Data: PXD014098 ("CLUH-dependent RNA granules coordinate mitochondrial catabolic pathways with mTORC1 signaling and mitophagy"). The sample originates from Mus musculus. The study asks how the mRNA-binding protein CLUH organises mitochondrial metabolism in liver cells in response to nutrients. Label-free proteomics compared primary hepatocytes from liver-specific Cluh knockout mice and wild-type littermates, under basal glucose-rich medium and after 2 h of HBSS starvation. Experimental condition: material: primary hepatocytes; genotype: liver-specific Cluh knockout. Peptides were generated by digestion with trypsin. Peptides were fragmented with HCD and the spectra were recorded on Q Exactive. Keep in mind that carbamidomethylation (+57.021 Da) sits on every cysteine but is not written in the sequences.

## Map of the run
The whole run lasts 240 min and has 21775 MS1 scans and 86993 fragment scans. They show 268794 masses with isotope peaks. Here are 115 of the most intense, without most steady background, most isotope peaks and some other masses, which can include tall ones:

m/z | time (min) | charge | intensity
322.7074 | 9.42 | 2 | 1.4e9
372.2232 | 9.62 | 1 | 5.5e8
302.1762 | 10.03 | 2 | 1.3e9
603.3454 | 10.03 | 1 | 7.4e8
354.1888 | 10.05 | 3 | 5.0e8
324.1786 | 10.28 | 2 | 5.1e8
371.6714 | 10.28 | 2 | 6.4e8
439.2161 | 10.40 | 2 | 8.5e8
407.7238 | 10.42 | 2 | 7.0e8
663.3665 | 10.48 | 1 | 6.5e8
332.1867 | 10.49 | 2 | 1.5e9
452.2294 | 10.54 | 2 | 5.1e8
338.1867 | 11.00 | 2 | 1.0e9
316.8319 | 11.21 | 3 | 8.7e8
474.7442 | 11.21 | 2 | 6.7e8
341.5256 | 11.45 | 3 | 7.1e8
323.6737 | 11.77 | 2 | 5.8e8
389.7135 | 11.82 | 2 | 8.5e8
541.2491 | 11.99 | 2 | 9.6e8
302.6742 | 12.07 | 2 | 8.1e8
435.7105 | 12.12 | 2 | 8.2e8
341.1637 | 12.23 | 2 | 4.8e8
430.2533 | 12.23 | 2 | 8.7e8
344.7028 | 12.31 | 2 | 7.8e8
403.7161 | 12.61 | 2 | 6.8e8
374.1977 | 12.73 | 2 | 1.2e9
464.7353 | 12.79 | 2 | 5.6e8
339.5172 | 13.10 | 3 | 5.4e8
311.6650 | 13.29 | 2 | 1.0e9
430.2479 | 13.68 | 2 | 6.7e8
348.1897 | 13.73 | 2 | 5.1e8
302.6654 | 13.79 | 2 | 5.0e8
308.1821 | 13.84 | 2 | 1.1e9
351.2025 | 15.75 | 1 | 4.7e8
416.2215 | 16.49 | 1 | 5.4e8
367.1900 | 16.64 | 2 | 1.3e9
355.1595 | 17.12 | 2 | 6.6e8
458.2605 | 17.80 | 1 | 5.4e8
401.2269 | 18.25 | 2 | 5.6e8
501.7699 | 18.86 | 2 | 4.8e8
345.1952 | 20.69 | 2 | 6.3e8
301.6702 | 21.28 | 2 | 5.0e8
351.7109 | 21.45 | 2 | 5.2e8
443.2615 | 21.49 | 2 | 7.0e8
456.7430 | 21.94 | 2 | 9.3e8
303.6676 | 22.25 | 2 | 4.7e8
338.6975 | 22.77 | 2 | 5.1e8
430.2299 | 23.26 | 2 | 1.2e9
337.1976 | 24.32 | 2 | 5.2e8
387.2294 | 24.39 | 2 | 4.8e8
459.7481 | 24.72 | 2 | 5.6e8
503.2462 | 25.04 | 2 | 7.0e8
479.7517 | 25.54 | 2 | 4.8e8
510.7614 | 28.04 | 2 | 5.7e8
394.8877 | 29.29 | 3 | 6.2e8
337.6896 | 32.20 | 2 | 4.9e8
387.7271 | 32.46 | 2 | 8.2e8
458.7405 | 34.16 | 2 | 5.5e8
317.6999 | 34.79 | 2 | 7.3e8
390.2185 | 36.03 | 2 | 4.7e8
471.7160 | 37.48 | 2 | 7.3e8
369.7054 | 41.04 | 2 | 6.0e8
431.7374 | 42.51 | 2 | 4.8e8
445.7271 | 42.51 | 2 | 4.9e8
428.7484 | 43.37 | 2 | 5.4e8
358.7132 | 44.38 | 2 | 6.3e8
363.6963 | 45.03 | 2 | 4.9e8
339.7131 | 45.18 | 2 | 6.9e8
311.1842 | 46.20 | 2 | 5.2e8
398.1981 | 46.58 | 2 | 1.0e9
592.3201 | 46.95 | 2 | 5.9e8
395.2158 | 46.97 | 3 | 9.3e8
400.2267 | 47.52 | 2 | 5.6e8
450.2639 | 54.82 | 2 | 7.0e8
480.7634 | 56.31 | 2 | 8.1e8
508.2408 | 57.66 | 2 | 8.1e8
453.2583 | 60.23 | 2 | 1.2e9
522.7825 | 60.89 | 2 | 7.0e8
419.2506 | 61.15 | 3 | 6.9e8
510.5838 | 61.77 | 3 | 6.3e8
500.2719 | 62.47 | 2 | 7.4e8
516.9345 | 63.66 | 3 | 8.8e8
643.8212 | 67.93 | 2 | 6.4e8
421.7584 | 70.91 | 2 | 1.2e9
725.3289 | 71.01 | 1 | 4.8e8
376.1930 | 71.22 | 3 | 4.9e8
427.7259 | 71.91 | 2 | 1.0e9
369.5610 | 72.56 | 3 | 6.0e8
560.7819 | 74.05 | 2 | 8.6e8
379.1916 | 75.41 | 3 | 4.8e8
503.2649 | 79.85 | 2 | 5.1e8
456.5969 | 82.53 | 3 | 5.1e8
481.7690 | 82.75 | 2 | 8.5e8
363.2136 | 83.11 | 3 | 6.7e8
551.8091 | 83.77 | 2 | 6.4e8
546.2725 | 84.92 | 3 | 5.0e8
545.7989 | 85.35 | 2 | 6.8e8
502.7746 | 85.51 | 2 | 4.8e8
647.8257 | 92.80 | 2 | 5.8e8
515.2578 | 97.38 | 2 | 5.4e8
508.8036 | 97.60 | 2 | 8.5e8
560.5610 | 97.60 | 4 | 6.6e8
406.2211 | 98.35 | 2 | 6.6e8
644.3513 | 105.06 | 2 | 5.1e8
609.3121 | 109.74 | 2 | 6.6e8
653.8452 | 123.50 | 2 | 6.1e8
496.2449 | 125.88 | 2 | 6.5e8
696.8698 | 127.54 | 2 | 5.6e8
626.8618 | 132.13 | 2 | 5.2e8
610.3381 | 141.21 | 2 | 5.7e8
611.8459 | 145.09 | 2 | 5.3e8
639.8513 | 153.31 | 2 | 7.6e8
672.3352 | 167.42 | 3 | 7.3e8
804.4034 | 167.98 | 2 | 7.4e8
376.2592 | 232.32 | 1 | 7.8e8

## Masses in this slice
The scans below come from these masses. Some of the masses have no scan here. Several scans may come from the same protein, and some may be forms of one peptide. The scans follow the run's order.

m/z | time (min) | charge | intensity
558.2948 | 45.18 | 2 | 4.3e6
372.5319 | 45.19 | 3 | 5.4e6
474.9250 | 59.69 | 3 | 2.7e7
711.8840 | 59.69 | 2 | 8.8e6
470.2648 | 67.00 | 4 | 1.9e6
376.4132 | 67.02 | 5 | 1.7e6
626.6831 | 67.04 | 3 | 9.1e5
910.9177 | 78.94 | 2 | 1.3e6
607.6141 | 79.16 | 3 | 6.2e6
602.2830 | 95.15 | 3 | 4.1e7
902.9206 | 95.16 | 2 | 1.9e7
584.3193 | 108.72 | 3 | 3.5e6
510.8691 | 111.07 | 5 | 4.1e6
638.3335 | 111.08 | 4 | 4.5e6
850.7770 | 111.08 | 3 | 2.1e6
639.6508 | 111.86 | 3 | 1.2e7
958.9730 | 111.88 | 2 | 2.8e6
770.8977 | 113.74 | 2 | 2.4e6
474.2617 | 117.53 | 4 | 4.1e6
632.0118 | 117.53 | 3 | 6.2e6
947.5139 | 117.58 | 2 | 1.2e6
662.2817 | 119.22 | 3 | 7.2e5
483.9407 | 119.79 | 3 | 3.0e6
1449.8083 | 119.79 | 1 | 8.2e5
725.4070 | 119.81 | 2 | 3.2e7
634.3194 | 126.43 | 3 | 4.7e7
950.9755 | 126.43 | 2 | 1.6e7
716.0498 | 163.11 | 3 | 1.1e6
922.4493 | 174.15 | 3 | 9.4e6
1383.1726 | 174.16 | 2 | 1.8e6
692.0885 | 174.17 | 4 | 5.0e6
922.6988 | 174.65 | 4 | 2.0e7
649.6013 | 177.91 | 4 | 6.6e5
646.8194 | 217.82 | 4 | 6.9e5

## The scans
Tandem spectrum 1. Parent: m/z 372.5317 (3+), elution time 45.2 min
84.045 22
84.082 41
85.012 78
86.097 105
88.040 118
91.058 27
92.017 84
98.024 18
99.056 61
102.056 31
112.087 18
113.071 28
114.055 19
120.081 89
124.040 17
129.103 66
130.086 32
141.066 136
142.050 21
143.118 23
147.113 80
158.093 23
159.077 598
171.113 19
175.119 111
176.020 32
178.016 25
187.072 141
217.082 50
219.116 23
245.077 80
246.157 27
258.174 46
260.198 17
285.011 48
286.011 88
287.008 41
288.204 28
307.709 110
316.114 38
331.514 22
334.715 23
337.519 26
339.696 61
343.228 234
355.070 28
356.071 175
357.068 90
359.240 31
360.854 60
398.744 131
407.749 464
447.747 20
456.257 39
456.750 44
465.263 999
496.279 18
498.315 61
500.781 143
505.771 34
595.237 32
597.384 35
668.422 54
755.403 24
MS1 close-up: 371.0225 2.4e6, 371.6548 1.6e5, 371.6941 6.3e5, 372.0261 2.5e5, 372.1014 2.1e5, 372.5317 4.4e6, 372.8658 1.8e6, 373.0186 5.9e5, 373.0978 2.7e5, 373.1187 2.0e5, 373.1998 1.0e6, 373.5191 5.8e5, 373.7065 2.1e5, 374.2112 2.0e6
Possible sequences:
#1 DADEAVRIAR, 0.99
Source protein: Propionyl-CoA carboxylase alpha chain, mitochondrial (Pcca, Q91ZA3)
Labelled peaks: immonium E-H2O = 84.045 | immonium L/I = 86.097 | a(1)+ = 88.040 | immonium E = 102.056 | immonium R-NH3 = 112.087 | int(AV-CO) = 143.118 | y(1)-NH3+ = 158.093 | a(2)+ = 159.077 | int(AV) = 171.113 | y(1)+ = 175.119 | b(2)+ = 187.072 | int(DE-CO) = 217.082 | int(DE) = 245.077 | y(2)+ = 246.157 | y(4)++ = 258.174 | y(5)++ = 307.709 | int(ADE) = 316.114 | y(6)-NH3++ = 334.715 | y(6)++ = 343.228 | y(3)+ = 359.240 | y(7)-H2O++ = 398.744 | y(7)++ = 407.749 | y(8)-H2O++ = 456.257 | y(8)-NH3++ = 456.750 | y(8)++ = 465.263 | y(4)-NH3+ = 498.315 | y(9)++ = 500.781 | y(5)-NH3+ = 597.384 | y(6)-NH3+ = 668.422

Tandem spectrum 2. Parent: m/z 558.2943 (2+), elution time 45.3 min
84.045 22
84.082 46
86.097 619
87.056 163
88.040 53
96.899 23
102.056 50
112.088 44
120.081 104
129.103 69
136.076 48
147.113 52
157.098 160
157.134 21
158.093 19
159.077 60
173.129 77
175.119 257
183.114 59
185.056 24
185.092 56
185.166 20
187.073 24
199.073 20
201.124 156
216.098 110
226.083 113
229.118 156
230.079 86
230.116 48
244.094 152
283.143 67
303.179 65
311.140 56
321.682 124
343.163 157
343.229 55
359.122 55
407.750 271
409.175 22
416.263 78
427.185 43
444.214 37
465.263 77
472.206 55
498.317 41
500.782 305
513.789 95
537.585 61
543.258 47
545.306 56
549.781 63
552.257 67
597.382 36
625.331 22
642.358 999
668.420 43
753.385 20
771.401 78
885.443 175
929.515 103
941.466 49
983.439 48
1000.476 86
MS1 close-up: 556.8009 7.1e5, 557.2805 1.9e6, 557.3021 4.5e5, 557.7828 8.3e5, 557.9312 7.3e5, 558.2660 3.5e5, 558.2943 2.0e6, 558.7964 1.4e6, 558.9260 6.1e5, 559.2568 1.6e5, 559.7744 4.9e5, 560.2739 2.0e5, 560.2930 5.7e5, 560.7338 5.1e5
The same neutral mass as scan 1, in a different charge state and at about the same time. Shared peaks include that scan's b(2)+, y(1)+, y(6)++, y(7)++, y(8)++ and y(9)++.
Possible sequences:
#1 DADEAVRIAR, 0.98
Source protein: Propionyl-CoA carboxylase alpha chain, mitochondrial (Pcca, Q91ZA3)
Labelled peaks: immonium E-H2O = 84.045 | immonium L/I = 86.097 | a(1)+ = 88.040 | immonium E = 102.056 | immonium R-NH3 = 112.088 | y(1)-NH3+ = 158.093 | a(2)+ = 159.077 | y(1)+ = 175.119 | b(2)+ = 187.073 | y(6)++ = 343.229 | y(7)++ = 407.750 | y(8)++ = 465.263 | y(4)-NH3+ = 498.317 | y(9)++ = 500.782 | p-NH3++ = 549.781 | y(5)-NH3+ = 597.382 | y(6)-NH3+ = 668.420 | y(8)+ = 929.515 | b(9)+ = 941.466
Further peaks fit a co-eluting peptide: LDNEPEIQR (2+, m/z 557.28): b(2)+ = 229.118 | y(2)+ = 303.179 | b(3)+ = 343.163 | y(3)+ = 416.263 | b(4)+ = 472.206 | y(4)+ = 545.306 | y(5)+ = 642.358 | y(6)+ = 771.401 | y(7)+ = 885.443 | y(8)+ = 1000.476

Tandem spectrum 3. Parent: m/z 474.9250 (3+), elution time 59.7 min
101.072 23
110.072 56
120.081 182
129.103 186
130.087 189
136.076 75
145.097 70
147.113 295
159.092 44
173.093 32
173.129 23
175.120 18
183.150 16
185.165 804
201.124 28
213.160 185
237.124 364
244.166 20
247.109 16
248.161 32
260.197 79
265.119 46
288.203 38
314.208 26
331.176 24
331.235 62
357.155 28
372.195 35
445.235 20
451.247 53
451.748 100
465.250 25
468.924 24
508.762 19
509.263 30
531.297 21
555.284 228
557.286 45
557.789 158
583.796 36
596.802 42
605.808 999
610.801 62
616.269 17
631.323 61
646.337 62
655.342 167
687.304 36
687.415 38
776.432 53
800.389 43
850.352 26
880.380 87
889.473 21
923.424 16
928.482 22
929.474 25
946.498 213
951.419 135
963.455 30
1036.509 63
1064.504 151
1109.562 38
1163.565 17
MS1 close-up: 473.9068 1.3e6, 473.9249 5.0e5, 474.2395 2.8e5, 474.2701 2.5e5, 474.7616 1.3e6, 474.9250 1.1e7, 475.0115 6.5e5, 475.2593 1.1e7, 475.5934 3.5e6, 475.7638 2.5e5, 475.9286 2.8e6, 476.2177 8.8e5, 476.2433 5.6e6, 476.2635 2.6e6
Possible sequences:
#1 LVTYGSDRAEALK, 0.99
Source protein: Propionyl-CoA carboxylase alpha chain, mitochondrial (Pcca, Q91ZA3)
Labelled peaks: y(1)-H2O+ = 129.103 | y(1)-NH3+ = 130.087 | immonium Y = 136.076 | y(1)+ = 147.113 | int(VT-CO) = 173.129 | a(2)+ = 185.165 | int(VT) = 201.124 | b(2)+ = 213.160 | int(TY-CO) = 237.124 | int(TY-H2O) = 247.109 | y(2)+ = 260.197 | int(TY) = 265.119 | b(3)+ = 314.208 | y(3)+ = 331.235 | p-H2O+++ = 468.924 | y(10)++ = 555.284 | y(11)-H2O++ = 596.802 | y(11)++ = 605.808 | y(12)-H2O++ = 646.337 | y(12)++ = 655.342 | y(6)+ = 687.415 | y(8)+ = 889.473 | y(9)-H2O+ = 928.482 | y(9)-NH3+ = 929.474 | y(9)+ = 946.498 | y(10)+ = 1109.562 | b(11)+ = 1163.565

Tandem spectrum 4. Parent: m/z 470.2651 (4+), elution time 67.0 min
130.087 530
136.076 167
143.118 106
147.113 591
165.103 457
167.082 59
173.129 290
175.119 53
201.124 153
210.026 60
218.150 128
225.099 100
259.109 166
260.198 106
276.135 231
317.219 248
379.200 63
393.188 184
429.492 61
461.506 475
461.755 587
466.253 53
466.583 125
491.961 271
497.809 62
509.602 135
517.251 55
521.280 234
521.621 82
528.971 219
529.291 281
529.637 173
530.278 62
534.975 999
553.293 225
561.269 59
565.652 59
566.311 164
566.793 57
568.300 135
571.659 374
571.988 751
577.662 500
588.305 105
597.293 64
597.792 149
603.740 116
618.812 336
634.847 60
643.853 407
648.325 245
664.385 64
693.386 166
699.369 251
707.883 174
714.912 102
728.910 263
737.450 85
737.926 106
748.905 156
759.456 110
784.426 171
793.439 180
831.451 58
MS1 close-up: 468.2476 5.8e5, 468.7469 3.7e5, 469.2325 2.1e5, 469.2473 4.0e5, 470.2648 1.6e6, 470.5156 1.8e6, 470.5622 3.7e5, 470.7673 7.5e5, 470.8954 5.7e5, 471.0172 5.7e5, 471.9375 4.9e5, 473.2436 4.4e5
Possible sequences:
#1 FQEHSRVPVIRPDVAK, 0.99
Source protein: Propionyl-CoA carboxylase alpha chain, mitochondrial (Pcca, Q91ZA3)
Labelled peaks: y(1)-NH3+ = 130.087 | y(1)+ = 147.113 | y(2)-NH3+ = 201.124 | y(2)+ = 218.150 | b(2)-NH3+ = 259.109 | b(2)+ = 276.135 | y(3)+ = 317.219 | b(6)++ = 393.188 | y(13)+++ = 491.961 | y(9)++ = 497.809 | b(13)+++ = 521.280 | y(14)+++ = 534.975 | y(15)+++ = 577.662 | y(14)-NH3++ = 793.439

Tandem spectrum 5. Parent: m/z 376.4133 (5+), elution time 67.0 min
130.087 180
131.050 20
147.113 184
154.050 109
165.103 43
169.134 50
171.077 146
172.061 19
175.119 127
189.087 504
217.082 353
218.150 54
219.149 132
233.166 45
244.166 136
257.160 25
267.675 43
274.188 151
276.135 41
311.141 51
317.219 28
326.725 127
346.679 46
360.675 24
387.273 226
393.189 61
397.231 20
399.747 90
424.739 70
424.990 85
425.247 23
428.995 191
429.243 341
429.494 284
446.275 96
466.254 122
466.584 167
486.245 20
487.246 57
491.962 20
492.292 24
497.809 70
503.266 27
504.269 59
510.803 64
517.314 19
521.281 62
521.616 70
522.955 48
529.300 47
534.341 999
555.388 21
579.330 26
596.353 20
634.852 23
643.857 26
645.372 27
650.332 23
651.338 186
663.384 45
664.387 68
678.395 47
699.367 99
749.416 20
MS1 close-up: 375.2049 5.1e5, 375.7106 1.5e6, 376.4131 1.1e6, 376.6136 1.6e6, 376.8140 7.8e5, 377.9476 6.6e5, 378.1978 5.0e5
Same neutral mass as scan 4, at another charge and at about the same time. Recurring here: scan 4's b(2)+, b(6)++, b(13)+++, y(1)+, y(2)+, y(3)+, y(9)++ and y(13)+++.
Possible sequences:
#1 FQEHSRVPVIRPDVAK, 0.90
Source protein: Propionyl-CoA carboxylase alpha chain, mitochondrial (Pcca, Q91ZA3)
Labelled peaks: y(1)-NH3+ = 130.087 | y(1)+ = 147.113 | y(2)+ = 218.150 | b(2)+ = 276.135 | y(3)+ = 317.219 | b(6)++ = 393.189 | y(7)++ = 399.747 | y(12)+++ = 446.275 | y(13)+++ = 491.962 | y(13)+++ iso1 = 492.292 | y(9)++ = 497.809 | b(13)+++ = 521.281 | b(13)+++ iso1 = 521.616 | y(5)+ = 529.300

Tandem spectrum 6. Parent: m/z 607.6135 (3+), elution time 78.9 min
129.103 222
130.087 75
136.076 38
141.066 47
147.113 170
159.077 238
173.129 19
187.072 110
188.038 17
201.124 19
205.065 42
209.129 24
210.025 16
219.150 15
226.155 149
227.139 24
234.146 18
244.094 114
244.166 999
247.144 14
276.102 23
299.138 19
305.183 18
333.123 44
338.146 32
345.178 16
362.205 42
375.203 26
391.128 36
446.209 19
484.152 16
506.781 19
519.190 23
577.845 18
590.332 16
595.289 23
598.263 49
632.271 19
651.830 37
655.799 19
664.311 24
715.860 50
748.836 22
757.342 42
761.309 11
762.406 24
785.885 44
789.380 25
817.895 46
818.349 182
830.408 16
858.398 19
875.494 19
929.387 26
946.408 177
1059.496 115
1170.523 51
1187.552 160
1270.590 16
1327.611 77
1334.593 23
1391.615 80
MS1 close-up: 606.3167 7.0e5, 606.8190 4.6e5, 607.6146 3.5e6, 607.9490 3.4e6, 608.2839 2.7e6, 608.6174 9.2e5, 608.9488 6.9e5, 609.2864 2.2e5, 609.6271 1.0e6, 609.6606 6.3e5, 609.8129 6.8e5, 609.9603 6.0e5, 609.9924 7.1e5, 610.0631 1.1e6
Possible sequences:
#1 DAGM(ox)QLQGYRYYDPK, 0.99
Source protein: Aspartate aminotransferase, mitochondrial (Got2, P05202)
Labelled peaks: y(1)-H2O+ = 129.103 | y(1)-NH3+ = 130.087 | immonium Y = 136.076 | y(1)+ = 147.113 | a(2)+ = 159.077 | b(2)+ = 187.072 | int(GM(ox)) = 205.065 | y(2)-H2O+ = 226.155 | y(2)-NH3+ = 227.139 | b(3)+ = 244.094 | y(2)+ = 244.166 | int(M(ox)Q) = 276.102 | int(GM(ox)Q) = 333.123 | b(4)+ = 391.128 | int(GM(ox)QL) = 446.209 | b(5)+ = 519.190 | y(9)++ = 595.289 | int(RYYD) = 598.263 | b(6)+ = 632.271 | y(10)++ = 651.830 | y(11)++ = 715.860 | y(13)-CH4SO++ = 785.885 | y(12)++ = 789.380 | y(13)++ = 817.895

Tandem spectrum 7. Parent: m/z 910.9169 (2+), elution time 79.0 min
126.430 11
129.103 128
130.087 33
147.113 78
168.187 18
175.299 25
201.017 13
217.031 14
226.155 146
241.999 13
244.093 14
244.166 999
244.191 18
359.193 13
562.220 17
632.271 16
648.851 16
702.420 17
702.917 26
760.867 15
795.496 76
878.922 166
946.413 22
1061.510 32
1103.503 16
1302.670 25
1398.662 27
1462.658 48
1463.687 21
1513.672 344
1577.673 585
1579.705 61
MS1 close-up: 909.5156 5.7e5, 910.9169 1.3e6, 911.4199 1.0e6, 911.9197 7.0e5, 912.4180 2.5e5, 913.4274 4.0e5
Same neutral mass as scan 6, in a different charge state and at about the same time. The peaks in common include scan 6's b(3)+, b(6)+, y(1)+ and y(2)+.
Possible sequences:
#1 DAGM(ox)QLQGYRYYDPK, 0.99
Source protein: Aspartate aminotransferase, mitochondrial (Got2, P05202)
Labelled peaks: y(1)-H2O+ = 129.103 | y(1)-NH3+ = 130.087 | y(1)+ = 147.113 | y(2)-H2O+ = 226.155 | b(3)+ = 244.093 | y(2)+ = 244.166 | y(3)+ = 359.193 | b(6)+ = 632.271 | p-CH4SO++ = 878.922 | y(8)+ = 1061.510 | b(12)+ = 1462.658 | b(13)-CH4SO+ = 1513.672 | b(13)+ = 1577.673

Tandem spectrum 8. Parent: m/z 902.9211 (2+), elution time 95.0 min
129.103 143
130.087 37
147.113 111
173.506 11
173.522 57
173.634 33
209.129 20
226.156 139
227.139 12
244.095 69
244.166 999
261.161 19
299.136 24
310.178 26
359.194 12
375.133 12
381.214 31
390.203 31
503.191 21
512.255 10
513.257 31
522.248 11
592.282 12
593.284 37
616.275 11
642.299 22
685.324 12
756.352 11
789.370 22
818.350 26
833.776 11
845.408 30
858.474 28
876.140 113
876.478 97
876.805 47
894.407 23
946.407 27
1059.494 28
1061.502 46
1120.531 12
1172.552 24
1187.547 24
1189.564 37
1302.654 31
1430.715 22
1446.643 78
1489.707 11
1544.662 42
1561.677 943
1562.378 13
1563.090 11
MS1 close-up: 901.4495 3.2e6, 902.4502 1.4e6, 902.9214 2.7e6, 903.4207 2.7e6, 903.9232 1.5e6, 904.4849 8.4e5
Relative to scan 6, this peptide measures about 15.99 Da lighter. Shared peaks include that scan's b(3)+, y(1)+ and y(2)+. Shifted by that mass: scan 6's b(4)+ to 375.133, b(5)+ to 503.191, b(6)+ to 616.275.
Possible sequences:
#1 DAGMQLQGYRYYDPK, 0.99
Source protein: Aspartate aminotransferase, mitochondrial (Got2, P05202)
Labelled peaks: y(1)-H2O+ = 129.103 | y(1)-NH3+ = 130.087 | y(1)+ = 147.113 | y(2)-H2O+ = 226.156 | y(2)-NH3+ = 227.139 | b(3)+ = 244.095 | y(2)+ = 244.166 | y(3)+ = 359.194 | b(4)+ = 375.133 | b(5)+ = 503.191 | y(4)+ = 522.248 | b(6)+ = 616.275 | b(11)++ = 642.299 | y(5)+ = 685.324 | y(14)++ = 845.408 | p-NH3++ = 894.407 | b(9)-H2O+ = 946.407 | y(8)+ = 1061.502 | b(10)+ = 1120.531 | y(9)-NH3+ = 1172.552 | y(9)+ = 1189.564 | y(10)+ = 1302.654 | y(11)+ = 1430.715 | b(12)+ = 1446.643 | b(13)-NH3+ = 1544.662 | b(13)+ = 1561.677

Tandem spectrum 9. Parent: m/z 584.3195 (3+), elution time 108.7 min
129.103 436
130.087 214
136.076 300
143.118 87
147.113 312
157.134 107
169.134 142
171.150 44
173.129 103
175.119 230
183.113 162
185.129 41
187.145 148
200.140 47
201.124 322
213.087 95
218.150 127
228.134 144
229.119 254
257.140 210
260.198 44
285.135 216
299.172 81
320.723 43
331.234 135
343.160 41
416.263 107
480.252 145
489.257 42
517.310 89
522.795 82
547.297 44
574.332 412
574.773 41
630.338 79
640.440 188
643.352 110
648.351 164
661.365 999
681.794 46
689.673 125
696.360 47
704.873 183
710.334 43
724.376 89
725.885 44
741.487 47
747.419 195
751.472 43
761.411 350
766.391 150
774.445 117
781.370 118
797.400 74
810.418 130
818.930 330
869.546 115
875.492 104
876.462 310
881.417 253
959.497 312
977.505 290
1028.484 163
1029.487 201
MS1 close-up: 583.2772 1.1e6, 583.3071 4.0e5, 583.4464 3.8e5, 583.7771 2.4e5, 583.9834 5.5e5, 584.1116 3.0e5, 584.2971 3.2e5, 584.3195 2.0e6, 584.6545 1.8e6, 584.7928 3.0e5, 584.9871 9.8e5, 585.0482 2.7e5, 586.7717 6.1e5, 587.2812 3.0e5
Possible sequences:
#1 SGRFVTVQ(deam)TISGTGALR, 0.99
Source protein: Aspartate aminotransferase, mitochondrial (Got2, P05202)
Labelled peaks: y(1)+ = 175.119 | y(4)+ = 416.263 | b(9)-H2O++ = 480.252 | b(9)++ = 489.257 | y(5)+ = 517.310 | b(5)+ = 547.297 | y(6)+ = 574.332 | b(6)-H2O+ = 630.338 | y(7)-H2O+ = 643.352 | b(6)+ = 648.351 | y(7)+ = 661.365 | b(7)+ = 747.419 | y(8)+ = 774.445 | y(9)+ = 875.492 | b(8)+ = 876.462 | b(9)-H2O+ = 959.497 | b(9)+ = 977.505

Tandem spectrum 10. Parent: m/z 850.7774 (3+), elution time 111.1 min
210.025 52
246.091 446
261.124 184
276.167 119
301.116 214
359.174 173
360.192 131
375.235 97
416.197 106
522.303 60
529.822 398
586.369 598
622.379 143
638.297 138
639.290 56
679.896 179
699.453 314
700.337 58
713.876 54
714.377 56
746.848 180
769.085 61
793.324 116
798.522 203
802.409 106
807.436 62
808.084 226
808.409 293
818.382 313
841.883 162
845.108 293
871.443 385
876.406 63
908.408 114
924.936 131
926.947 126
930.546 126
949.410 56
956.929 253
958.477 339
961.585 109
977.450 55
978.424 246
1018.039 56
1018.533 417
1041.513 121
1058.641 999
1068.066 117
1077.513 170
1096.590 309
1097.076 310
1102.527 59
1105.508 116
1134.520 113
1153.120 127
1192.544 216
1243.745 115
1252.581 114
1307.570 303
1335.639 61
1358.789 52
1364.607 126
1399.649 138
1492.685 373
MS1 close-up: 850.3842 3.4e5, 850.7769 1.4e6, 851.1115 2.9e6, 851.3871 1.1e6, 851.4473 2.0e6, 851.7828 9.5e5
Possible sequences:
#1 MNLGVGAYRDDN(deam)GKPYVLPSVRK, 0.99
Source protein: Aspartate aminotransferase, mitochondrial (Got2, P05202)
Labelled peaks: b(2)+ = 246.091 | int(PY) = 261.124 | b(3)+ = 359.174 | int(PYV) = 360.192 | b(4)+ = 416.197 | y(9)++ = 529.822 | y(5)+ = 586.369 | y(11)++ = 622.379 | y(12)++ = 679.896 | y(6)+ = 699.453 | b(14)++ = 746.848 | y(21)+++ = 769.085 | y(7)+ = 798.522 | p-NH3+++ = 845.108 | y(8)+ = 961.585 | y(18)++ = 1018.533 | y(9)+ = 1058.641 | y(19)++ = 1068.066 | b(10)+ = 1077.513 | y(20)++ = 1096.590 | y(21)++ = 1153.120 | b(11)+ = 1192.544 | y(11)+ = 1243.745 | b(12)+ = 1307.570 | y(12)+ = 1358.789 | b(13)+ = 1364.607 | b(14)+ = 1492.685

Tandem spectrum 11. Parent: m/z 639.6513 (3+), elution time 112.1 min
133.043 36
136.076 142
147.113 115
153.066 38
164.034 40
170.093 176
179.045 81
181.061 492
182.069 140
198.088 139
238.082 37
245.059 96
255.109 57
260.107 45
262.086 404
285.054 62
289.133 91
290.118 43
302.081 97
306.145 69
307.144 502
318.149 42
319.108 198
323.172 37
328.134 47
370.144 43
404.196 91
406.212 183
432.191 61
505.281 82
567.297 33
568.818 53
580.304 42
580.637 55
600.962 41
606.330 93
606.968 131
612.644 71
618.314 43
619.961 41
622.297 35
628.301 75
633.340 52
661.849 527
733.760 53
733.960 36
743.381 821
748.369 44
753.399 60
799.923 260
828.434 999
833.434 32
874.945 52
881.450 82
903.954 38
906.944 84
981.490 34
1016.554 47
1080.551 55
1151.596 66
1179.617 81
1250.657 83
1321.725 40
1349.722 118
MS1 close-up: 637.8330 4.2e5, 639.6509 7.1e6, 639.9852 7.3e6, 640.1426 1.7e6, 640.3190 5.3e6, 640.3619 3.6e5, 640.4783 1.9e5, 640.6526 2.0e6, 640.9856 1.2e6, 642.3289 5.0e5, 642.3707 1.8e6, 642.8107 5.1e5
Possible sequences:
#1 NM(ox)GLYGERVGAFTVVCK, 0.99
Source protein: Aspartate aminotransferase, mitochondrial (Got2, P05202)
Labelled peaks: immonium C(cam) = 133.043 | immonium Y = 136.076 | y(1)+ = 147.113 | b(2)-CH4SO+ = 198.088 | b(2)-NH3+ = 245.059 | b(3)-CH4SO+ = 255.109 | int(VC) = 260.107 | b(2)+ = 262.086 | y(2)-H2O+ = 289.133 | y(2)-NH3+ = 290.118 | b(3)-NH3+ = 302.081 | y(2)+ = 307.144 | int(M(ox)GL) = 318.149 | b(3)+ = 319.108 | a(4)+ = 404.196 | y(3)+ = 406.212 | b(4)+ = 432.191 | y(4)+ = 505.281 | y(10)++ = 568.818 | y(5)+ = 606.330 | y(11)++ = 633.340 | y(12)++ = 661.849 | y(13)++ = 743.381 | y(6)+ = 753.399 | y(14)++ = 799.923 | y(15)++ = 828.434 | y(8)+ = 881.450

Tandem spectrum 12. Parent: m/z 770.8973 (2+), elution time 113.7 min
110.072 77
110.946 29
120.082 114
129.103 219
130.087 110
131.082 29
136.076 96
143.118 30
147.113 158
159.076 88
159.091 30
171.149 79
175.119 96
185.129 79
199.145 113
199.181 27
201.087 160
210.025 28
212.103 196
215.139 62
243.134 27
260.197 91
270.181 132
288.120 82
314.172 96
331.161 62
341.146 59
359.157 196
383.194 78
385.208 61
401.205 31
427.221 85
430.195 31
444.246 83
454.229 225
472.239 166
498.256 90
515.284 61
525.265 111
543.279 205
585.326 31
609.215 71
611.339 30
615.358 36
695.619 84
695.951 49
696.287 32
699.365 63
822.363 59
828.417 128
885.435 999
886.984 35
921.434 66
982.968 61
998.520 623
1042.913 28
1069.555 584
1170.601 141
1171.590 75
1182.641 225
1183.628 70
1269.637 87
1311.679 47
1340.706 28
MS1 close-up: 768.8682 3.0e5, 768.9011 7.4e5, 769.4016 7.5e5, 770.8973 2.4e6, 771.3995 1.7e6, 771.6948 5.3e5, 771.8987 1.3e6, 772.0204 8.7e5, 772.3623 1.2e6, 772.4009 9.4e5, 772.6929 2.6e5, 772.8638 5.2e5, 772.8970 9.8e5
Possible sequences:
#1 ASAELALGENN(-nh3)EVLK, 0.45
#2 ASAELALGEN(-nh3)NEVLK, 0.25
#3 another sequence or form, 0.30
Source protein: Aspartate aminotransferase, mitochondrial (Got2, P05202), if the peptide is right
Labelled peaks, assuming the first: y(1)-H2O+ = 129.103 | y(1)-NH3+ = 130.087 | a(2)+ = 131.082 | y(1)+ = 147.113 | b(2)+ = 159.076 | int(LA) = 185.129 | int(AE) = 201.087 | b(3)-H2O+ = 212.103 | int(EL-CO) = 215.139 | int(EL) = 243.134 | y(2)+ = 260.197 | int(SAE) = 288.120 | int(AEL) = 314.172 | a(4)+ = 331.161 | b(4)-H2O+ = 341.146 | b(4)+ = 359.157 | int(AELA) = 385.208 | int(SAEL) = 401.205 | a(5)+ = 444.246 | b(5)-H2O+ = 454.229 | b(5)+ = 472.239 | a(6)+ = 515.284 | b(6)-H2O+ = 525.265 | b(6)+ = 543.279 | y(5)+ = 585.326 | y(6)+ = 699.365 | y(7)+ = 828.417 | y(8)+ = 885.435 | y(9)+ = 998.520 | y(10)+ = 1069.555 | y(11)+ = 1182.641 | y(12)+ = 1311.679

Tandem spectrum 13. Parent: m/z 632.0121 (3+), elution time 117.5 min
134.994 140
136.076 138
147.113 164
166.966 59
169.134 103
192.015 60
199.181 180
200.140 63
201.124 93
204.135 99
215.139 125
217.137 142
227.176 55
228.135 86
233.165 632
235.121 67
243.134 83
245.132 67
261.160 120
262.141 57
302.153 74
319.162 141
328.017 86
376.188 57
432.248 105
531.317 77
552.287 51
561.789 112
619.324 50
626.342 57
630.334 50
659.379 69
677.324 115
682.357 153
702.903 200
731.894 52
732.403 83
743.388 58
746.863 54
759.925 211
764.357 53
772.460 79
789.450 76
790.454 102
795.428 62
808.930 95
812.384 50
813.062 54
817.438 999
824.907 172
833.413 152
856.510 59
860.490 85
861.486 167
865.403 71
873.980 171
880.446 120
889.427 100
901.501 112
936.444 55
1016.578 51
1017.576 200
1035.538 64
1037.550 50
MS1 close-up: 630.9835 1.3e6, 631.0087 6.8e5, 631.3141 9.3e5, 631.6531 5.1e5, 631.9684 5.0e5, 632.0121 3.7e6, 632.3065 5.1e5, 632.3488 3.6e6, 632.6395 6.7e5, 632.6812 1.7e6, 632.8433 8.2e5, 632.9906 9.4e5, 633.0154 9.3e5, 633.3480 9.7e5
Possible sequences:
#1 FIDNPRHIEIQVLGDK, 0.99
Source protein: Propionyl-CoA carboxylase alpha chain, mitochondrial (Pcca, Q91ZA3)
Labelled peaks: y(1)+ = 147.113 | int(QV-CO) = 200.140 | int(IE-CO) = 215.139 | int(QV) = 228.135 | a(2)+ = 233.165 | int(IE) = 243.134 | b(2)+ = 261.160 | y(2)+ = 262.141 | y(3)+ = 319.162 | b(3)+ = 376.188 | y(4)+ = 432.248 | y(5)+ = 531.317 | b(9)++ = 561.789 | p-NH3+++ = 626.342 | y(6)+ = 659.379 | b(11)++ = 682.357 | y(12)++ = 702.903 | b(12)++ = 731.894 | b(6)+ = 743.388 | y(13)++ = 759.925 | y(7)+ = 772.460 | y(14)-NH3++ = 808.930 | y(14)++ = 817.438 | y(15)++ = 873.980 | b(7)+ = 880.446 | y(8)+ = 901.501

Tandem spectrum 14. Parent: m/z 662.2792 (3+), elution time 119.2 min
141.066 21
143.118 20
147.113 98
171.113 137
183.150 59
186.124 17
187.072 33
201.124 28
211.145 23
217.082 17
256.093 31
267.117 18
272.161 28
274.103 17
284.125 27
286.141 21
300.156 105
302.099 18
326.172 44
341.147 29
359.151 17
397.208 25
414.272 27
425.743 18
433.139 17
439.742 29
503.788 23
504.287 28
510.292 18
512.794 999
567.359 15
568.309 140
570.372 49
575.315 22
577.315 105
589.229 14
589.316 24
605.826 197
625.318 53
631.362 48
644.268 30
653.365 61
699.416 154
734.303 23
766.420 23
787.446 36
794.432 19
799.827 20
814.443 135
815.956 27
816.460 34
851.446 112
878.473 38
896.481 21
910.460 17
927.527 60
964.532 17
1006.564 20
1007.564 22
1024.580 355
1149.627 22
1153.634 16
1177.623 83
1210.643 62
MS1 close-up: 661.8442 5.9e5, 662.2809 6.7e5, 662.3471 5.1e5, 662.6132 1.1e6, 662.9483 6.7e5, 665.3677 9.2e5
Possible sequences: unknown

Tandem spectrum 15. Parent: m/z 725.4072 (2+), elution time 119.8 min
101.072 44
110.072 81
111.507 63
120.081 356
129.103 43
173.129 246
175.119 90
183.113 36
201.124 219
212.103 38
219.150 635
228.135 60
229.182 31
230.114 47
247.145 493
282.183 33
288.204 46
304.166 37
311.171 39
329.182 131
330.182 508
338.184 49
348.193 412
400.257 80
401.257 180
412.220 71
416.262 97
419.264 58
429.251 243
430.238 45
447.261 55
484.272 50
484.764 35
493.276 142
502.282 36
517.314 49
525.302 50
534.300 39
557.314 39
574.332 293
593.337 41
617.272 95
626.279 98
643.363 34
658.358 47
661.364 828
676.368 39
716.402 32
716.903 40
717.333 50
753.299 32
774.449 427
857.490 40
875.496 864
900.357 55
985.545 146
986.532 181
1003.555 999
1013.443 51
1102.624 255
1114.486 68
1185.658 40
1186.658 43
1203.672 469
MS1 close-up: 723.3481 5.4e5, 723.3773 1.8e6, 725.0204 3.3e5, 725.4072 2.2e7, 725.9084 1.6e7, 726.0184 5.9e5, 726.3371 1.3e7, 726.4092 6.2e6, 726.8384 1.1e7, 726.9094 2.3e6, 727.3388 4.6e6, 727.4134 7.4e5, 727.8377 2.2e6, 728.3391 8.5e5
Compared with scan 9, this peptide measures about 301.14 Da lighter. Shared peaks include that scan's y(1)+, y(4)+, y(5)+, y(6)+, y(7)+, y(8)+ and y(9)+. Shifted by that mass: that scan's b(9)+ to 676.368 (b(6)+ here).
Possible sequences:
#1 FVTVQTISGTGALR, 0.99
Source protein: Aspartate aminotransferase, mitochondrial (Got2, P05202)
Labelled peaks: immonium Q = 101.072 | immonium F = 120.081 | int(VT-CO) = 173.129 | y(1)+ = 175.119 | int(VT-H2O) = 183.113 | int(VT) = 201.124 | int(QT-H2O) = 212.103 | a(2)+ = 219.150 | int(VQ) = 228.135 | int(QT) = 230.114 | b(2)+ = 247.145 | y(2)+ = 288.204 | int(TVQ-H2O) = 311.171 | int(TVQ) = 329.182 | b(3)-H2O+ = 330.182 | b(3)+ = 348.193 | y(4)+ = 416.262 | a(4)+ = 419.264 | b(4)-H2O+ = 429.251 | b(4)+ = 447.261 | y(10)-H2O++ = 493.276 | y(10)++ = 502.282 | y(5)+ = 517.314 | b(5)-H2O+ = 557.314 | y(6)+ = 574.332 | y(12)-H2O++ = 593.337 | b(6)-H2O+ = 658.358 | y(7)+ = 661.364 | b(6)+ = 676.368 | p-H2O++ = 716.402 | p-H2O++ iso1 = 716.903 | y(8)+ = 774.449 | y(9)-H2O+ = 857.490 | y(9)+ = 875.496 | y(10)-H2O+ = 985.545 | y(10)-NH3+ = 986.532 | y(10)+ = 1003.555 | y(11)+ = 1102.624 | y(12)-H2O+ = 1185.658 | y(12)-H2O+ iso1 = 1186.658 | y(12)+ = 1203.672

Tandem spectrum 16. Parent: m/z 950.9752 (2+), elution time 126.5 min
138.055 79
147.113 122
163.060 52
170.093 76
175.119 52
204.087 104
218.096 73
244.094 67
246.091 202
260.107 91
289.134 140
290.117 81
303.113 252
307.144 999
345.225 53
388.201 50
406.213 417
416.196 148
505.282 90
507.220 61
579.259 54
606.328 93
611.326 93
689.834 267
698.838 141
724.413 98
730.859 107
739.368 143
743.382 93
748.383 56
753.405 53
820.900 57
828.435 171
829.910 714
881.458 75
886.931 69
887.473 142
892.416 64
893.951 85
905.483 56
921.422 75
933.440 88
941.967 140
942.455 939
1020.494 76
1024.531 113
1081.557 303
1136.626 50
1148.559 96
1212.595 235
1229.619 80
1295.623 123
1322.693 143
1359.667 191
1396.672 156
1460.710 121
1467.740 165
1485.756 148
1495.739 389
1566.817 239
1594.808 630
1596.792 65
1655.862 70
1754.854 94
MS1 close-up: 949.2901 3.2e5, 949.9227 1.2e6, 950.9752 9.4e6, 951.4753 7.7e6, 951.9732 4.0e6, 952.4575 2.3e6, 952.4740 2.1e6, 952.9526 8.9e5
Against scan 11, this peptide measures about 16.00 Da lighter. Shared peaks include that scan's y(2)+, y(3)+, y(4)+, y(5)+, y(6)+, y(8)+, y(13)++ and y(15)++. Shifted by that mass: scan 11's b(2)+ to 246.091, b(3)+ to 303.113, b(4)+ to 416.196.
Possible sequences:
#1 NMGLYGERVGAFTVVCK, 0.99
Source protein: Aspartate aminotransferase, mitochondrial (Got2, P05202)
Labelled peaks: y(1)+ = 147.113 | a(2)+ = 218.096 | b(2)+ = 246.091 | int(VC) = 260.107 | y(2)-H2O+ = 289.134 | y(2)-NH3+ = 290.117 | b(3)+ = 303.113 | y(2)+ = 307.144 | y(3)-H2O+ = 388.201 | y(3)+ = 406.213 | b(4)+ = 416.196 | y(4)+ = 505.282 | b(5)+ = 579.259 | y(5)+ = 606.328 | b(13)-H2O++ = 689.834 | b(13)++ = 698.838 | b(14)-H2O++ = 739.368 | y(13)++ = 743.382 | y(6)+ = 753.405 | y(15)++ = 828.435 | y(8)+ = 881.458 | y(16)++ = 893.951 | b(8)+ = 921.422 | p-H2O++ = 941.967 | p-NH3++ = 942.455 | b(9)+ = 1020.494 | y(10)+ = 1136.626 | b(11)+ = 1148.559 | b(12)+ = 1295.623 | y(12)+ = 1322.693 | b(13)+ = 1396.672 | y(13)-H2O+ = 1467.740 | y(13)+ = 1485.756 | b(14)+ = 1495.739 | a(15)+ = 1566.817 | b(15)+ = 1594.808 | y(15)+ = 1655.862 | b(16)+ = 1754.854
Further peaks fit a co-eluting peptide: ENPTTFMGHYLHEVAR (2+, m/z 951.45): y(1)+ = 175.119 | b(2)+ = 244.094 | y(3)+ = 345.225 | y(5)+ = 611.326 | y(6)+ = 724.413 | y(7)+ = 887.473 | y(8)+ = 1024.531 | y(9)+ = 1081.557 | y(10)+ = 1212.595 | y(11)+ = 1359.667 | y(12)+ = 1460.710

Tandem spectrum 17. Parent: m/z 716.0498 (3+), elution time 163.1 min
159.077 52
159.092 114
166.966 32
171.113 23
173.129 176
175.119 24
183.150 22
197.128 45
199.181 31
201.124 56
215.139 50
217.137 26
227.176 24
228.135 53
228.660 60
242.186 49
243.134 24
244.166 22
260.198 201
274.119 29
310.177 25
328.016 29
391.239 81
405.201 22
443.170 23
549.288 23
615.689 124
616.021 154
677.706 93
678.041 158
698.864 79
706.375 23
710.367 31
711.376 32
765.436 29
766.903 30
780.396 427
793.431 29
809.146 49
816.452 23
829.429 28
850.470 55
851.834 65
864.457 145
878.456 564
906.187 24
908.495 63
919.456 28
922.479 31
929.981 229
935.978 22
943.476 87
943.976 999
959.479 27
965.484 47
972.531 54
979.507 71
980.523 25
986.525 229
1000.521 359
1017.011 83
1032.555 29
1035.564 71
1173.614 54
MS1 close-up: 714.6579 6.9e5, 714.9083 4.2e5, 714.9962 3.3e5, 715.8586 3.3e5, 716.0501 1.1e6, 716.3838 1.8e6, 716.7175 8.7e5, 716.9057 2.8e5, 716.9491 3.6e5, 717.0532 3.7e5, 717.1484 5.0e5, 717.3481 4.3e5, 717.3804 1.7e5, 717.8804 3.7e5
Possible sequences:
#1 DADEAVRIAREIGYPVMIK, 0.90
Source protein: Propionyl-CoA carboxylase alpha chain, mitochondrial (Pcca, Q91ZA3)
Labelled peaks: a(2)+ = 159.077 | int(AV) = 171.113 | int(PV) = 197.128 | int(EI-CO) = 215.139 | y(2)-H2O+ = 242.186 | int(EI) = 243.134 | y(2)+ = 260.198 | y(3)+ = 391.239 | b(10)++ = 549.288 | y(16)+++ = 615.689 | y(16)+++ iso1 = 616.021 | y(18)+++ = 677.706 | y(18)+++ iso1 = 678.041 | b(13)++ = 698.864 | p-NH3+++ = 710.367 | b(14)++ = 780.396 | b(16)++ = 878.456 | b(17)++ = 943.976 | b(18)++ = 1000.521 | y(9)-NH3+ = 1032.555

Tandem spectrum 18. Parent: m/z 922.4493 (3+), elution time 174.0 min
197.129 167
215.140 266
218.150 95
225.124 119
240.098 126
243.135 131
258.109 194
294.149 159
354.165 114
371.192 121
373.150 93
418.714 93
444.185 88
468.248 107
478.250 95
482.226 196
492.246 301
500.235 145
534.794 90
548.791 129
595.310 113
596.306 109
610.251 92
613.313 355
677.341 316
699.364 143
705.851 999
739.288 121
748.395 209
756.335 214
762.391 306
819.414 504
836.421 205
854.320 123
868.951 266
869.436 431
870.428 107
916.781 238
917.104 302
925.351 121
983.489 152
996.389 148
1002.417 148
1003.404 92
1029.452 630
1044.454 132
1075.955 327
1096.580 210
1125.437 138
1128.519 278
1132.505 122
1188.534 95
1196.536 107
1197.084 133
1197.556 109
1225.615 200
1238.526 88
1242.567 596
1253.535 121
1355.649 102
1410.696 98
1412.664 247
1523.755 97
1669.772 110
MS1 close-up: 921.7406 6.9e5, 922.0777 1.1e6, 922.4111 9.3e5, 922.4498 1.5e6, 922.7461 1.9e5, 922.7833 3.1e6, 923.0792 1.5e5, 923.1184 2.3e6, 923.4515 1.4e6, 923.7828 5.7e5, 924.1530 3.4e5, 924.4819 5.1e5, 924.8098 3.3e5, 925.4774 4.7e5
Possible sequences:
#1 DAWAVRHFIEQGINVCLCQSYAK, 0.99
Source protein: Aspartate aminotransferase, mitochondrial (Got2, P05202)
Labelled peaks: int(IE-CO) = 215.140 | y(2)+ = 218.150 | int(IE-H2O) = 225.124 | int(EQ-H2O) = 240.098 | int(IE) = 243.135 | int(EQ) = 258.109 | int(IEQ) = 371.192 | b(3)+ = 373.150 | b(7)++ = 418.714 | b(4)+ = 444.185 | y(4)+ = 468.248 | b(8)++ = 492.246 | b(9)++ = 548.791 | y(5)+ = 596.306 | b(10)++ = 613.313 | b(11)++ = 677.341 | b(6)+ = 699.364 | b(12)++ = 705.851 | y(6)+ = 756.335 | b(13)++ = 762.391 | b(14)++ = 819.414 | b(7)+ = 836.421 | b(15)++ = 868.951 | p-NH3+++ = 916.781 | b(8)+ = 983.489 | y(8)+ = 1029.452 | b(9)+ = 1096.580 | y(9)+ = 1128.519 | y(20)++ = 1197.084 | b(10)+ = 1225.615 | y(10)+ = 1242.567 | y(11)+ = 1355.649 | b(12)+ = 1410.696 | y(12)+ = 1412.664 | y(14)+ = 1669.772

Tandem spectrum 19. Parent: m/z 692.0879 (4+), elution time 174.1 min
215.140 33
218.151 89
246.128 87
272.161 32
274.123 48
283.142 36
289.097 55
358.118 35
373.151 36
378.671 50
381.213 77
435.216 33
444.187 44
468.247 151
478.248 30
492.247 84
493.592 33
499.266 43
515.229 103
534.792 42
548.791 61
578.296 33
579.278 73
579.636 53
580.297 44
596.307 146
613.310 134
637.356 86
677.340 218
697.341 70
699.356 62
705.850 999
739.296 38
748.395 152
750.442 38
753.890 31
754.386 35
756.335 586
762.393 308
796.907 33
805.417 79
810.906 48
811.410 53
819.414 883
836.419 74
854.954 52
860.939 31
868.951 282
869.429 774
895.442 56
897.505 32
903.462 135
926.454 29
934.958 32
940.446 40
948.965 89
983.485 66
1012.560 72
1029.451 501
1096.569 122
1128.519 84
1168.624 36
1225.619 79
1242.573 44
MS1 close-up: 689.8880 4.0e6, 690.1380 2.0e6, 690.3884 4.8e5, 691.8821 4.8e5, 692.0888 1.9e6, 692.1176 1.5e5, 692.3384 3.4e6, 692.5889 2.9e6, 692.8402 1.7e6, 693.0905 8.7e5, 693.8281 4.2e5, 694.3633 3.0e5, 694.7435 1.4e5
Same neutral mass as scan 18, at another charge and at about the same time. The peaks in common include that scan's b(15)++, y(2)+, y(4)+, y(5)+, y(6)+, y(8)+, y(9)+ and y(10)+.
Possible sequences:
#1 DAWAVRHFIEQGINVCLCQSYAK, 0.99
Source protein: Aspartate aminotransferase, mitochondrial (Got2, P05202)
Labelled peaks: y(2)+ = 218.151 | int(CL-CO) = 246.128 | int(CL) = 274.123 | int(CQ) = 289.097 | b(3)+ = 373.151 | y(6)++ = 378.671 | y(3)+ = 381.213 | y(7)++ = 435.216 | b(4)+ = 444.187 | y(4)+ = 468.247 | b(8)++ = 492.247 | y(8)++ = 515.229 | b(9)++ = 548.791 | y(5)-H2O+ = 578.296 | y(5)-NH3+ = 579.278 | b(15)+++ = 579.636 | y(5)+ = 596.307 | b(10)++ = 613.310 | b(11)++ = 677.340 | b(12)-NH3++ = 697.341 | b(6)+ = 699.356 | b(12)++ = 705.850 | y(6)+ = 756.335 | b(13)++ = 762.393 | b(14)-NH3++ = 810.906 | b(14)-NH3++ iso1 = 811.410 | b(14)++ = 819.414 | b(7)+ = 836.419 | b(15)++ = 868.951 | y(7)+ = 869.429 | b(16)-NH3++ = 940.446 | b(16)++ = 948.965 | b(8)+ = 983.485 | y(8)+ = 1029.451 | b(9)+ = 1096.569 | y(9)+ = 1128.519 | b(10)+ = 1225.619 | y(10)+ = 1242.573

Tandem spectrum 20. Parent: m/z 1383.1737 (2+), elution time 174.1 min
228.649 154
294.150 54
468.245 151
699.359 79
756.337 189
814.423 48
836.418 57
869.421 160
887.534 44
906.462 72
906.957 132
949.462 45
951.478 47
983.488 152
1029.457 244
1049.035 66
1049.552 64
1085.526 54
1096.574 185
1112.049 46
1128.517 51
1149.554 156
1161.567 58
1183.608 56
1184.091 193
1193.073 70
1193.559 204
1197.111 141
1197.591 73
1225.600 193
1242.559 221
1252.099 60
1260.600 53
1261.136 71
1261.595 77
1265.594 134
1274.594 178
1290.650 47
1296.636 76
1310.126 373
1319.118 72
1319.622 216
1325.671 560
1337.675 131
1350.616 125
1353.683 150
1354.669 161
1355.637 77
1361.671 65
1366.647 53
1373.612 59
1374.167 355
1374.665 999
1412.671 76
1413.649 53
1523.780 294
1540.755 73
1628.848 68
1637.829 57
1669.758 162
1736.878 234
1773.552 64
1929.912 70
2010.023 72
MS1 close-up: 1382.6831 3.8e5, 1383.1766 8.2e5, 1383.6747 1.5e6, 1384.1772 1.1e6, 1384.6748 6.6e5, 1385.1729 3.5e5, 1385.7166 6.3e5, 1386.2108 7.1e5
The same neutral mass as scan 18, in a different charge state and at about the same time. Shared peaks include that scan's y(4)+, y(6)+, y(8)+, y(9)+, y(10)+, y(11)+, y(12)+ and y(14)+.
Possible sequences:
#1 DAWAVRHFIEQGINVCLCQSYAK, 0.99
Source protein: Aspartate aminotransferase, mitochondrial (Got2, P05202)
Labelled peaks: y(4)+ = 468.245 | b(6)+ = 699.359 | y(6)+ = 756.337 | b(7)+ = 836.418 | y(7)+ = 869.421 | b(8)+ = 983.488 | y(8)+ = 1029.457 | b(18)++ = 1085.526 | b(9)+ = 1096.574 | y(18)++ = 1112.049 | y(9)+ = 1128.517 | b(19)++ = 1149.554 | y(19)++ = 1161.567 | b(20)++ = 1193.073 | y(20)++ = 1197.111 | b(10)+ = 1225.600 | y(10)+ = 1242.559 | b(21)-H2O++ = 1265.594 | b(21)++ = 1274.594 | b(22)++ = 1310.126 | y(22)++ = 1325.671 | b(11)+ = 1353.683 | y(11)+ = 1355.637 | p-H2O++ = 1374.167 | p-NH3++ = 1374.665 | y(12)+ = 1412.671 | b(13)+ = 1523.780 | y(13)+ = 1540.755 | b(14)+ = 1637.829 | y(14)+ = 1669.758 | b(15)+ = 1736.878 | y(16)+ = 1929.912 | b(17)+ = 2010.023

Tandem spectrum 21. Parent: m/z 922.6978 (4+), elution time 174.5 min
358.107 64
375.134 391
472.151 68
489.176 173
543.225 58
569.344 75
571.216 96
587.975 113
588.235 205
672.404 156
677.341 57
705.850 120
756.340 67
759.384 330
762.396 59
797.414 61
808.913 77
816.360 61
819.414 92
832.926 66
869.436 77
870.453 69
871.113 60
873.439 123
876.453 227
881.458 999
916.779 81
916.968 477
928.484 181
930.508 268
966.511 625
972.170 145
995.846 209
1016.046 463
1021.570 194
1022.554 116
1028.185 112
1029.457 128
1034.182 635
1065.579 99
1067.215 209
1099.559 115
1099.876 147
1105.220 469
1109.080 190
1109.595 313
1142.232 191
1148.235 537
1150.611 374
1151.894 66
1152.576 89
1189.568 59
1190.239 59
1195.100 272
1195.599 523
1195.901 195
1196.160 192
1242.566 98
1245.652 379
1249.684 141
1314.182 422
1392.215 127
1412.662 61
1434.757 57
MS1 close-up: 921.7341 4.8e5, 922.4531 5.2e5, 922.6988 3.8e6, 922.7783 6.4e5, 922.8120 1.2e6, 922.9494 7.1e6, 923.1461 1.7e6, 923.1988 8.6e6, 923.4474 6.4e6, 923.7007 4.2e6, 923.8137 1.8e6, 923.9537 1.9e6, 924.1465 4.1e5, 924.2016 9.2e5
Possible sequences: unassigned

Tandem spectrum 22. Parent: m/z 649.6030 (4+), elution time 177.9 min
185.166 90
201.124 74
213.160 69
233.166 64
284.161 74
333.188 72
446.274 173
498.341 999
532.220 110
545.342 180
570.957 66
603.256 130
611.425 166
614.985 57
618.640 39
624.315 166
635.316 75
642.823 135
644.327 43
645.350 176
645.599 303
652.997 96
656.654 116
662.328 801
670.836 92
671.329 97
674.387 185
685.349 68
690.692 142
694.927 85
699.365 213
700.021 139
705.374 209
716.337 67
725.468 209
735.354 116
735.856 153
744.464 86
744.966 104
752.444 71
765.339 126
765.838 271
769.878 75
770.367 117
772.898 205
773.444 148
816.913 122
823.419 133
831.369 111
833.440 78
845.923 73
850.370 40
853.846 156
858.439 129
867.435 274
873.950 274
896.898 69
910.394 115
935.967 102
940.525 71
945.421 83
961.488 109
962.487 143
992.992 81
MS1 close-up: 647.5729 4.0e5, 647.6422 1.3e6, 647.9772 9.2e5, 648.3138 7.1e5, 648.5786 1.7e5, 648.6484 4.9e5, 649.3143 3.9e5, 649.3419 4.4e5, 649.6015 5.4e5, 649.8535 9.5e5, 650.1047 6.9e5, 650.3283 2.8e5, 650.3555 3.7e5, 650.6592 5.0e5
Possible sequences:
#1 RMEDALDNYVIRGVTHNIPLLR, 0.99
Source protein: Propionyl-CoA carboxylase alpha chain, mitochondrial (Pcca, Q91ZA3)
Labelled peaks: int(VI-CO) = 185.166 | int(VT) = 201.124 | int(VI) = 213.160 | y(4)+ = 498.341 | b(4)+ = 532.220 | b(5)+ = 603.256 | y(5)+ = 611.425 | b(16)+++ = 624.315 | p-NH3++++ = 645.350 | p-NH3++++ iso1 = 645.599 | b(17)+++ = 662.328 | y(12)++ = 694.927 | b(18)+++ = 700.021 | b(6)+ = 716.337 | y(6)+ = 725.468 | y(13)++ = 744.464 | y(13)++ iso1 = 744.966 | b(14)++ = 816.913 | b(7)+ = 831.369 | b(15)-H2O++ = 858.439 | b(15)++ = 867.435 | b(16)++ = 935.967 | y(16)++ = 940.525 | b(8)+ = 945.421 | b(17)++ = 992.992

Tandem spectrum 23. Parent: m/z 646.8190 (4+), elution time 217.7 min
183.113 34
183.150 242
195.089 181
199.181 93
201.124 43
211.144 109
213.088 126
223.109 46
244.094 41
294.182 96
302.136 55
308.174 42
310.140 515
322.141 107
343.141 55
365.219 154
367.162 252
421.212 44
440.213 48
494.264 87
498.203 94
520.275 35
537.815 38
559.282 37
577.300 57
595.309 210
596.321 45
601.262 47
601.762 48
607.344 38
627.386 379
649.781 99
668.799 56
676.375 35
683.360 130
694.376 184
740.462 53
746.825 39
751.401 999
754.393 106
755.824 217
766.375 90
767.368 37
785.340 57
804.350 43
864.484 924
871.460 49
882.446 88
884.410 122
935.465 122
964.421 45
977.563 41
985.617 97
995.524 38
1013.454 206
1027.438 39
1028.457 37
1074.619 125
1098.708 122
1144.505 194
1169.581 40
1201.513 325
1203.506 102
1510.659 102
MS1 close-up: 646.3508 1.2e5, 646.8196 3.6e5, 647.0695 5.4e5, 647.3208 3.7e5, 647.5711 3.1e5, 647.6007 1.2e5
Possible sequences:
#1 SSWWTHVEMGPPDPILGVTEAFK, 0.99
Source protein: Aspartate aminotransferase, mitochondrial (Got2, P05202)
Labelled peaks: y(3)++ = 183.113 | int(PI-CO) = 183.150 | int(VT) = 201.124 | int(PI) = 211.144 | int(PD) = 213.088 | y(2)+ = 294.182 | int(TEA) = 302.136 | int(PPD) = 310.140 | b(3)-H2O+ = 343.141 | y(3)+ = 365.219 | int(GPPD) = 367.162 | y(4)+ = 494.264 | int(PPDPI) = 520.275 | y(10)++ = 537.815 | y(5)-H2O+ = 577.300 | y(5)+ = 595.309 | b(10)++ = 601.262 | b(10)++ iso1 = 601.762 | b(11)++ = 649.781 | y(6)-H2O+ = 676.375 | y(6)+ = 694.376 | b(13)-H2O++ = 746.825 | y(7)+ = 751.401 | b(13)++ = 755.824 | b(6)+ = 785.340 | b(14)++ = 804.350 | y(8)+ = 864.484 | b(7)+ = 884.410 | y(9)+ = 977.563 | b(8)+ = 1013.454 | y(10)+ = 1074.619 | b(9)+ = 1144.505 | b(10)+ = 1201.513 | b(13)+ = 1510.659

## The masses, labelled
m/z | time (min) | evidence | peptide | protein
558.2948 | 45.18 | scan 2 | DADEAVRIAR | Pcca
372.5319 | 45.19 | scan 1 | DADEAVRIAR | Pcca
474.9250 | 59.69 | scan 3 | LVTYGSDRAEALK | Pcca
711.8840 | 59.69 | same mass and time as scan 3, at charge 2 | LVTYGSDRAEALK | Pcca
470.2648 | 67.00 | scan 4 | FQEHSRVPVIRPDVAK | Pcca
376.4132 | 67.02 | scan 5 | FQEHSRVPVIRPDVAK | Pcca
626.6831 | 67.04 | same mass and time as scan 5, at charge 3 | FQEHSRVPVIRPDVAK | Pcca
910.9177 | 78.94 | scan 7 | DAGM(ox)QLQGYRYYDPK | Got2
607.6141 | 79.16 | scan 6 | DAGM(ox)QLQGYRYYDPK | Got2
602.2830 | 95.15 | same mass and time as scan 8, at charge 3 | DAGMQLQGYRYYDPK | Got2
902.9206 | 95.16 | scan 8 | DAGMQLQGYRYYDPK | Got2
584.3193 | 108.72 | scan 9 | SGRFVTVQ(deam)TISGTGALR | Got2
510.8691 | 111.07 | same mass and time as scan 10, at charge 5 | MNLGVGAYRDDN(deam)GKPYVLPSVRK | Got2
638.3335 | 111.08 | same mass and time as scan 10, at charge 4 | MNLGVGAYRDDN(deam)GKPYVLPSVRK | Got2
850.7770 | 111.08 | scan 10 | MNLGVGAYRDDN(deam)GKPYVLPSVRK | Got2
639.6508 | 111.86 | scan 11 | NM(ox)GLYGERVGAFTVVCK | Got2
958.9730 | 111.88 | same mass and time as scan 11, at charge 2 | NM(ox)GLYGERVGAFTVVCK | Got2
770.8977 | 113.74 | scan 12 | ASAELALGENN(-nh3)EVLK (only a guess) | Got2, if the peptide is right
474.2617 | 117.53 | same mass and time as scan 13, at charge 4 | FIDNPRHIEIQVLGDK | Pcca
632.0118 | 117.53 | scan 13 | FIDNPRHIEIQVLGDK | Pcca
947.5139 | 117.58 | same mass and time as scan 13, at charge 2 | FIDNPRHIEIQVLGDK | Pcca
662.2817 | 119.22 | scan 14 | no label | -
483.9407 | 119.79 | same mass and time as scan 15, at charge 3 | FVTVQTISGTGALR | Got2
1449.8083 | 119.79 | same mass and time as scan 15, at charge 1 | FVTVQTISGTGALR | Got2
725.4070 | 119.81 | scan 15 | FVTVQTISGTGALR | Got2
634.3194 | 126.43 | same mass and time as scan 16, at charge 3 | NMGLYGERVGAFTVVCK | Got2
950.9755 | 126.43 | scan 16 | NMGLYGERVGAFTVVCK | Got2
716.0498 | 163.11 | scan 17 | DADEAVRIAREIGYPVMIK | Pcca
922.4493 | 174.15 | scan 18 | DAWAVRHFIEQGINVCLCQSYAK | Got2
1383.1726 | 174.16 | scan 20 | DAWAVRHFIEQGINVCLCQSYAK | Got2
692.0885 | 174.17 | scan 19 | DAWAVRHFIEQGINVCLCQSYAK | Got2
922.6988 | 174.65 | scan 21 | no label | -
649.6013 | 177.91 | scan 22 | RMEDALDNYVIRGVTHNIPLLR | Pcca
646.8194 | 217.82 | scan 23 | SSWWTHVEMGPPDPILGVTEAFK | Got2

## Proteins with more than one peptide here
- Scans 1, 2, 3, 4, 5, 13, 17 and 22: 6 peptides of Propionyl-CoA carboxylase alpha chain, mitochondrial (Pcca, Q91ZA3). These scans cover residues 197-215, 259-274, 448-482 and 539-554 of its 724 residues.
- Scans 6, 7, 8, 9, 10, 11, 15, 16, 18, 19, 20 and 23: 7 peptides of Aspartate aminotransferase, mitochondrial (Got2, P05202). These scans cover residues 30-52, 60-82, 123-139, 171-185 and 257-296 of its 430 residues. Scan 12 may belong here too.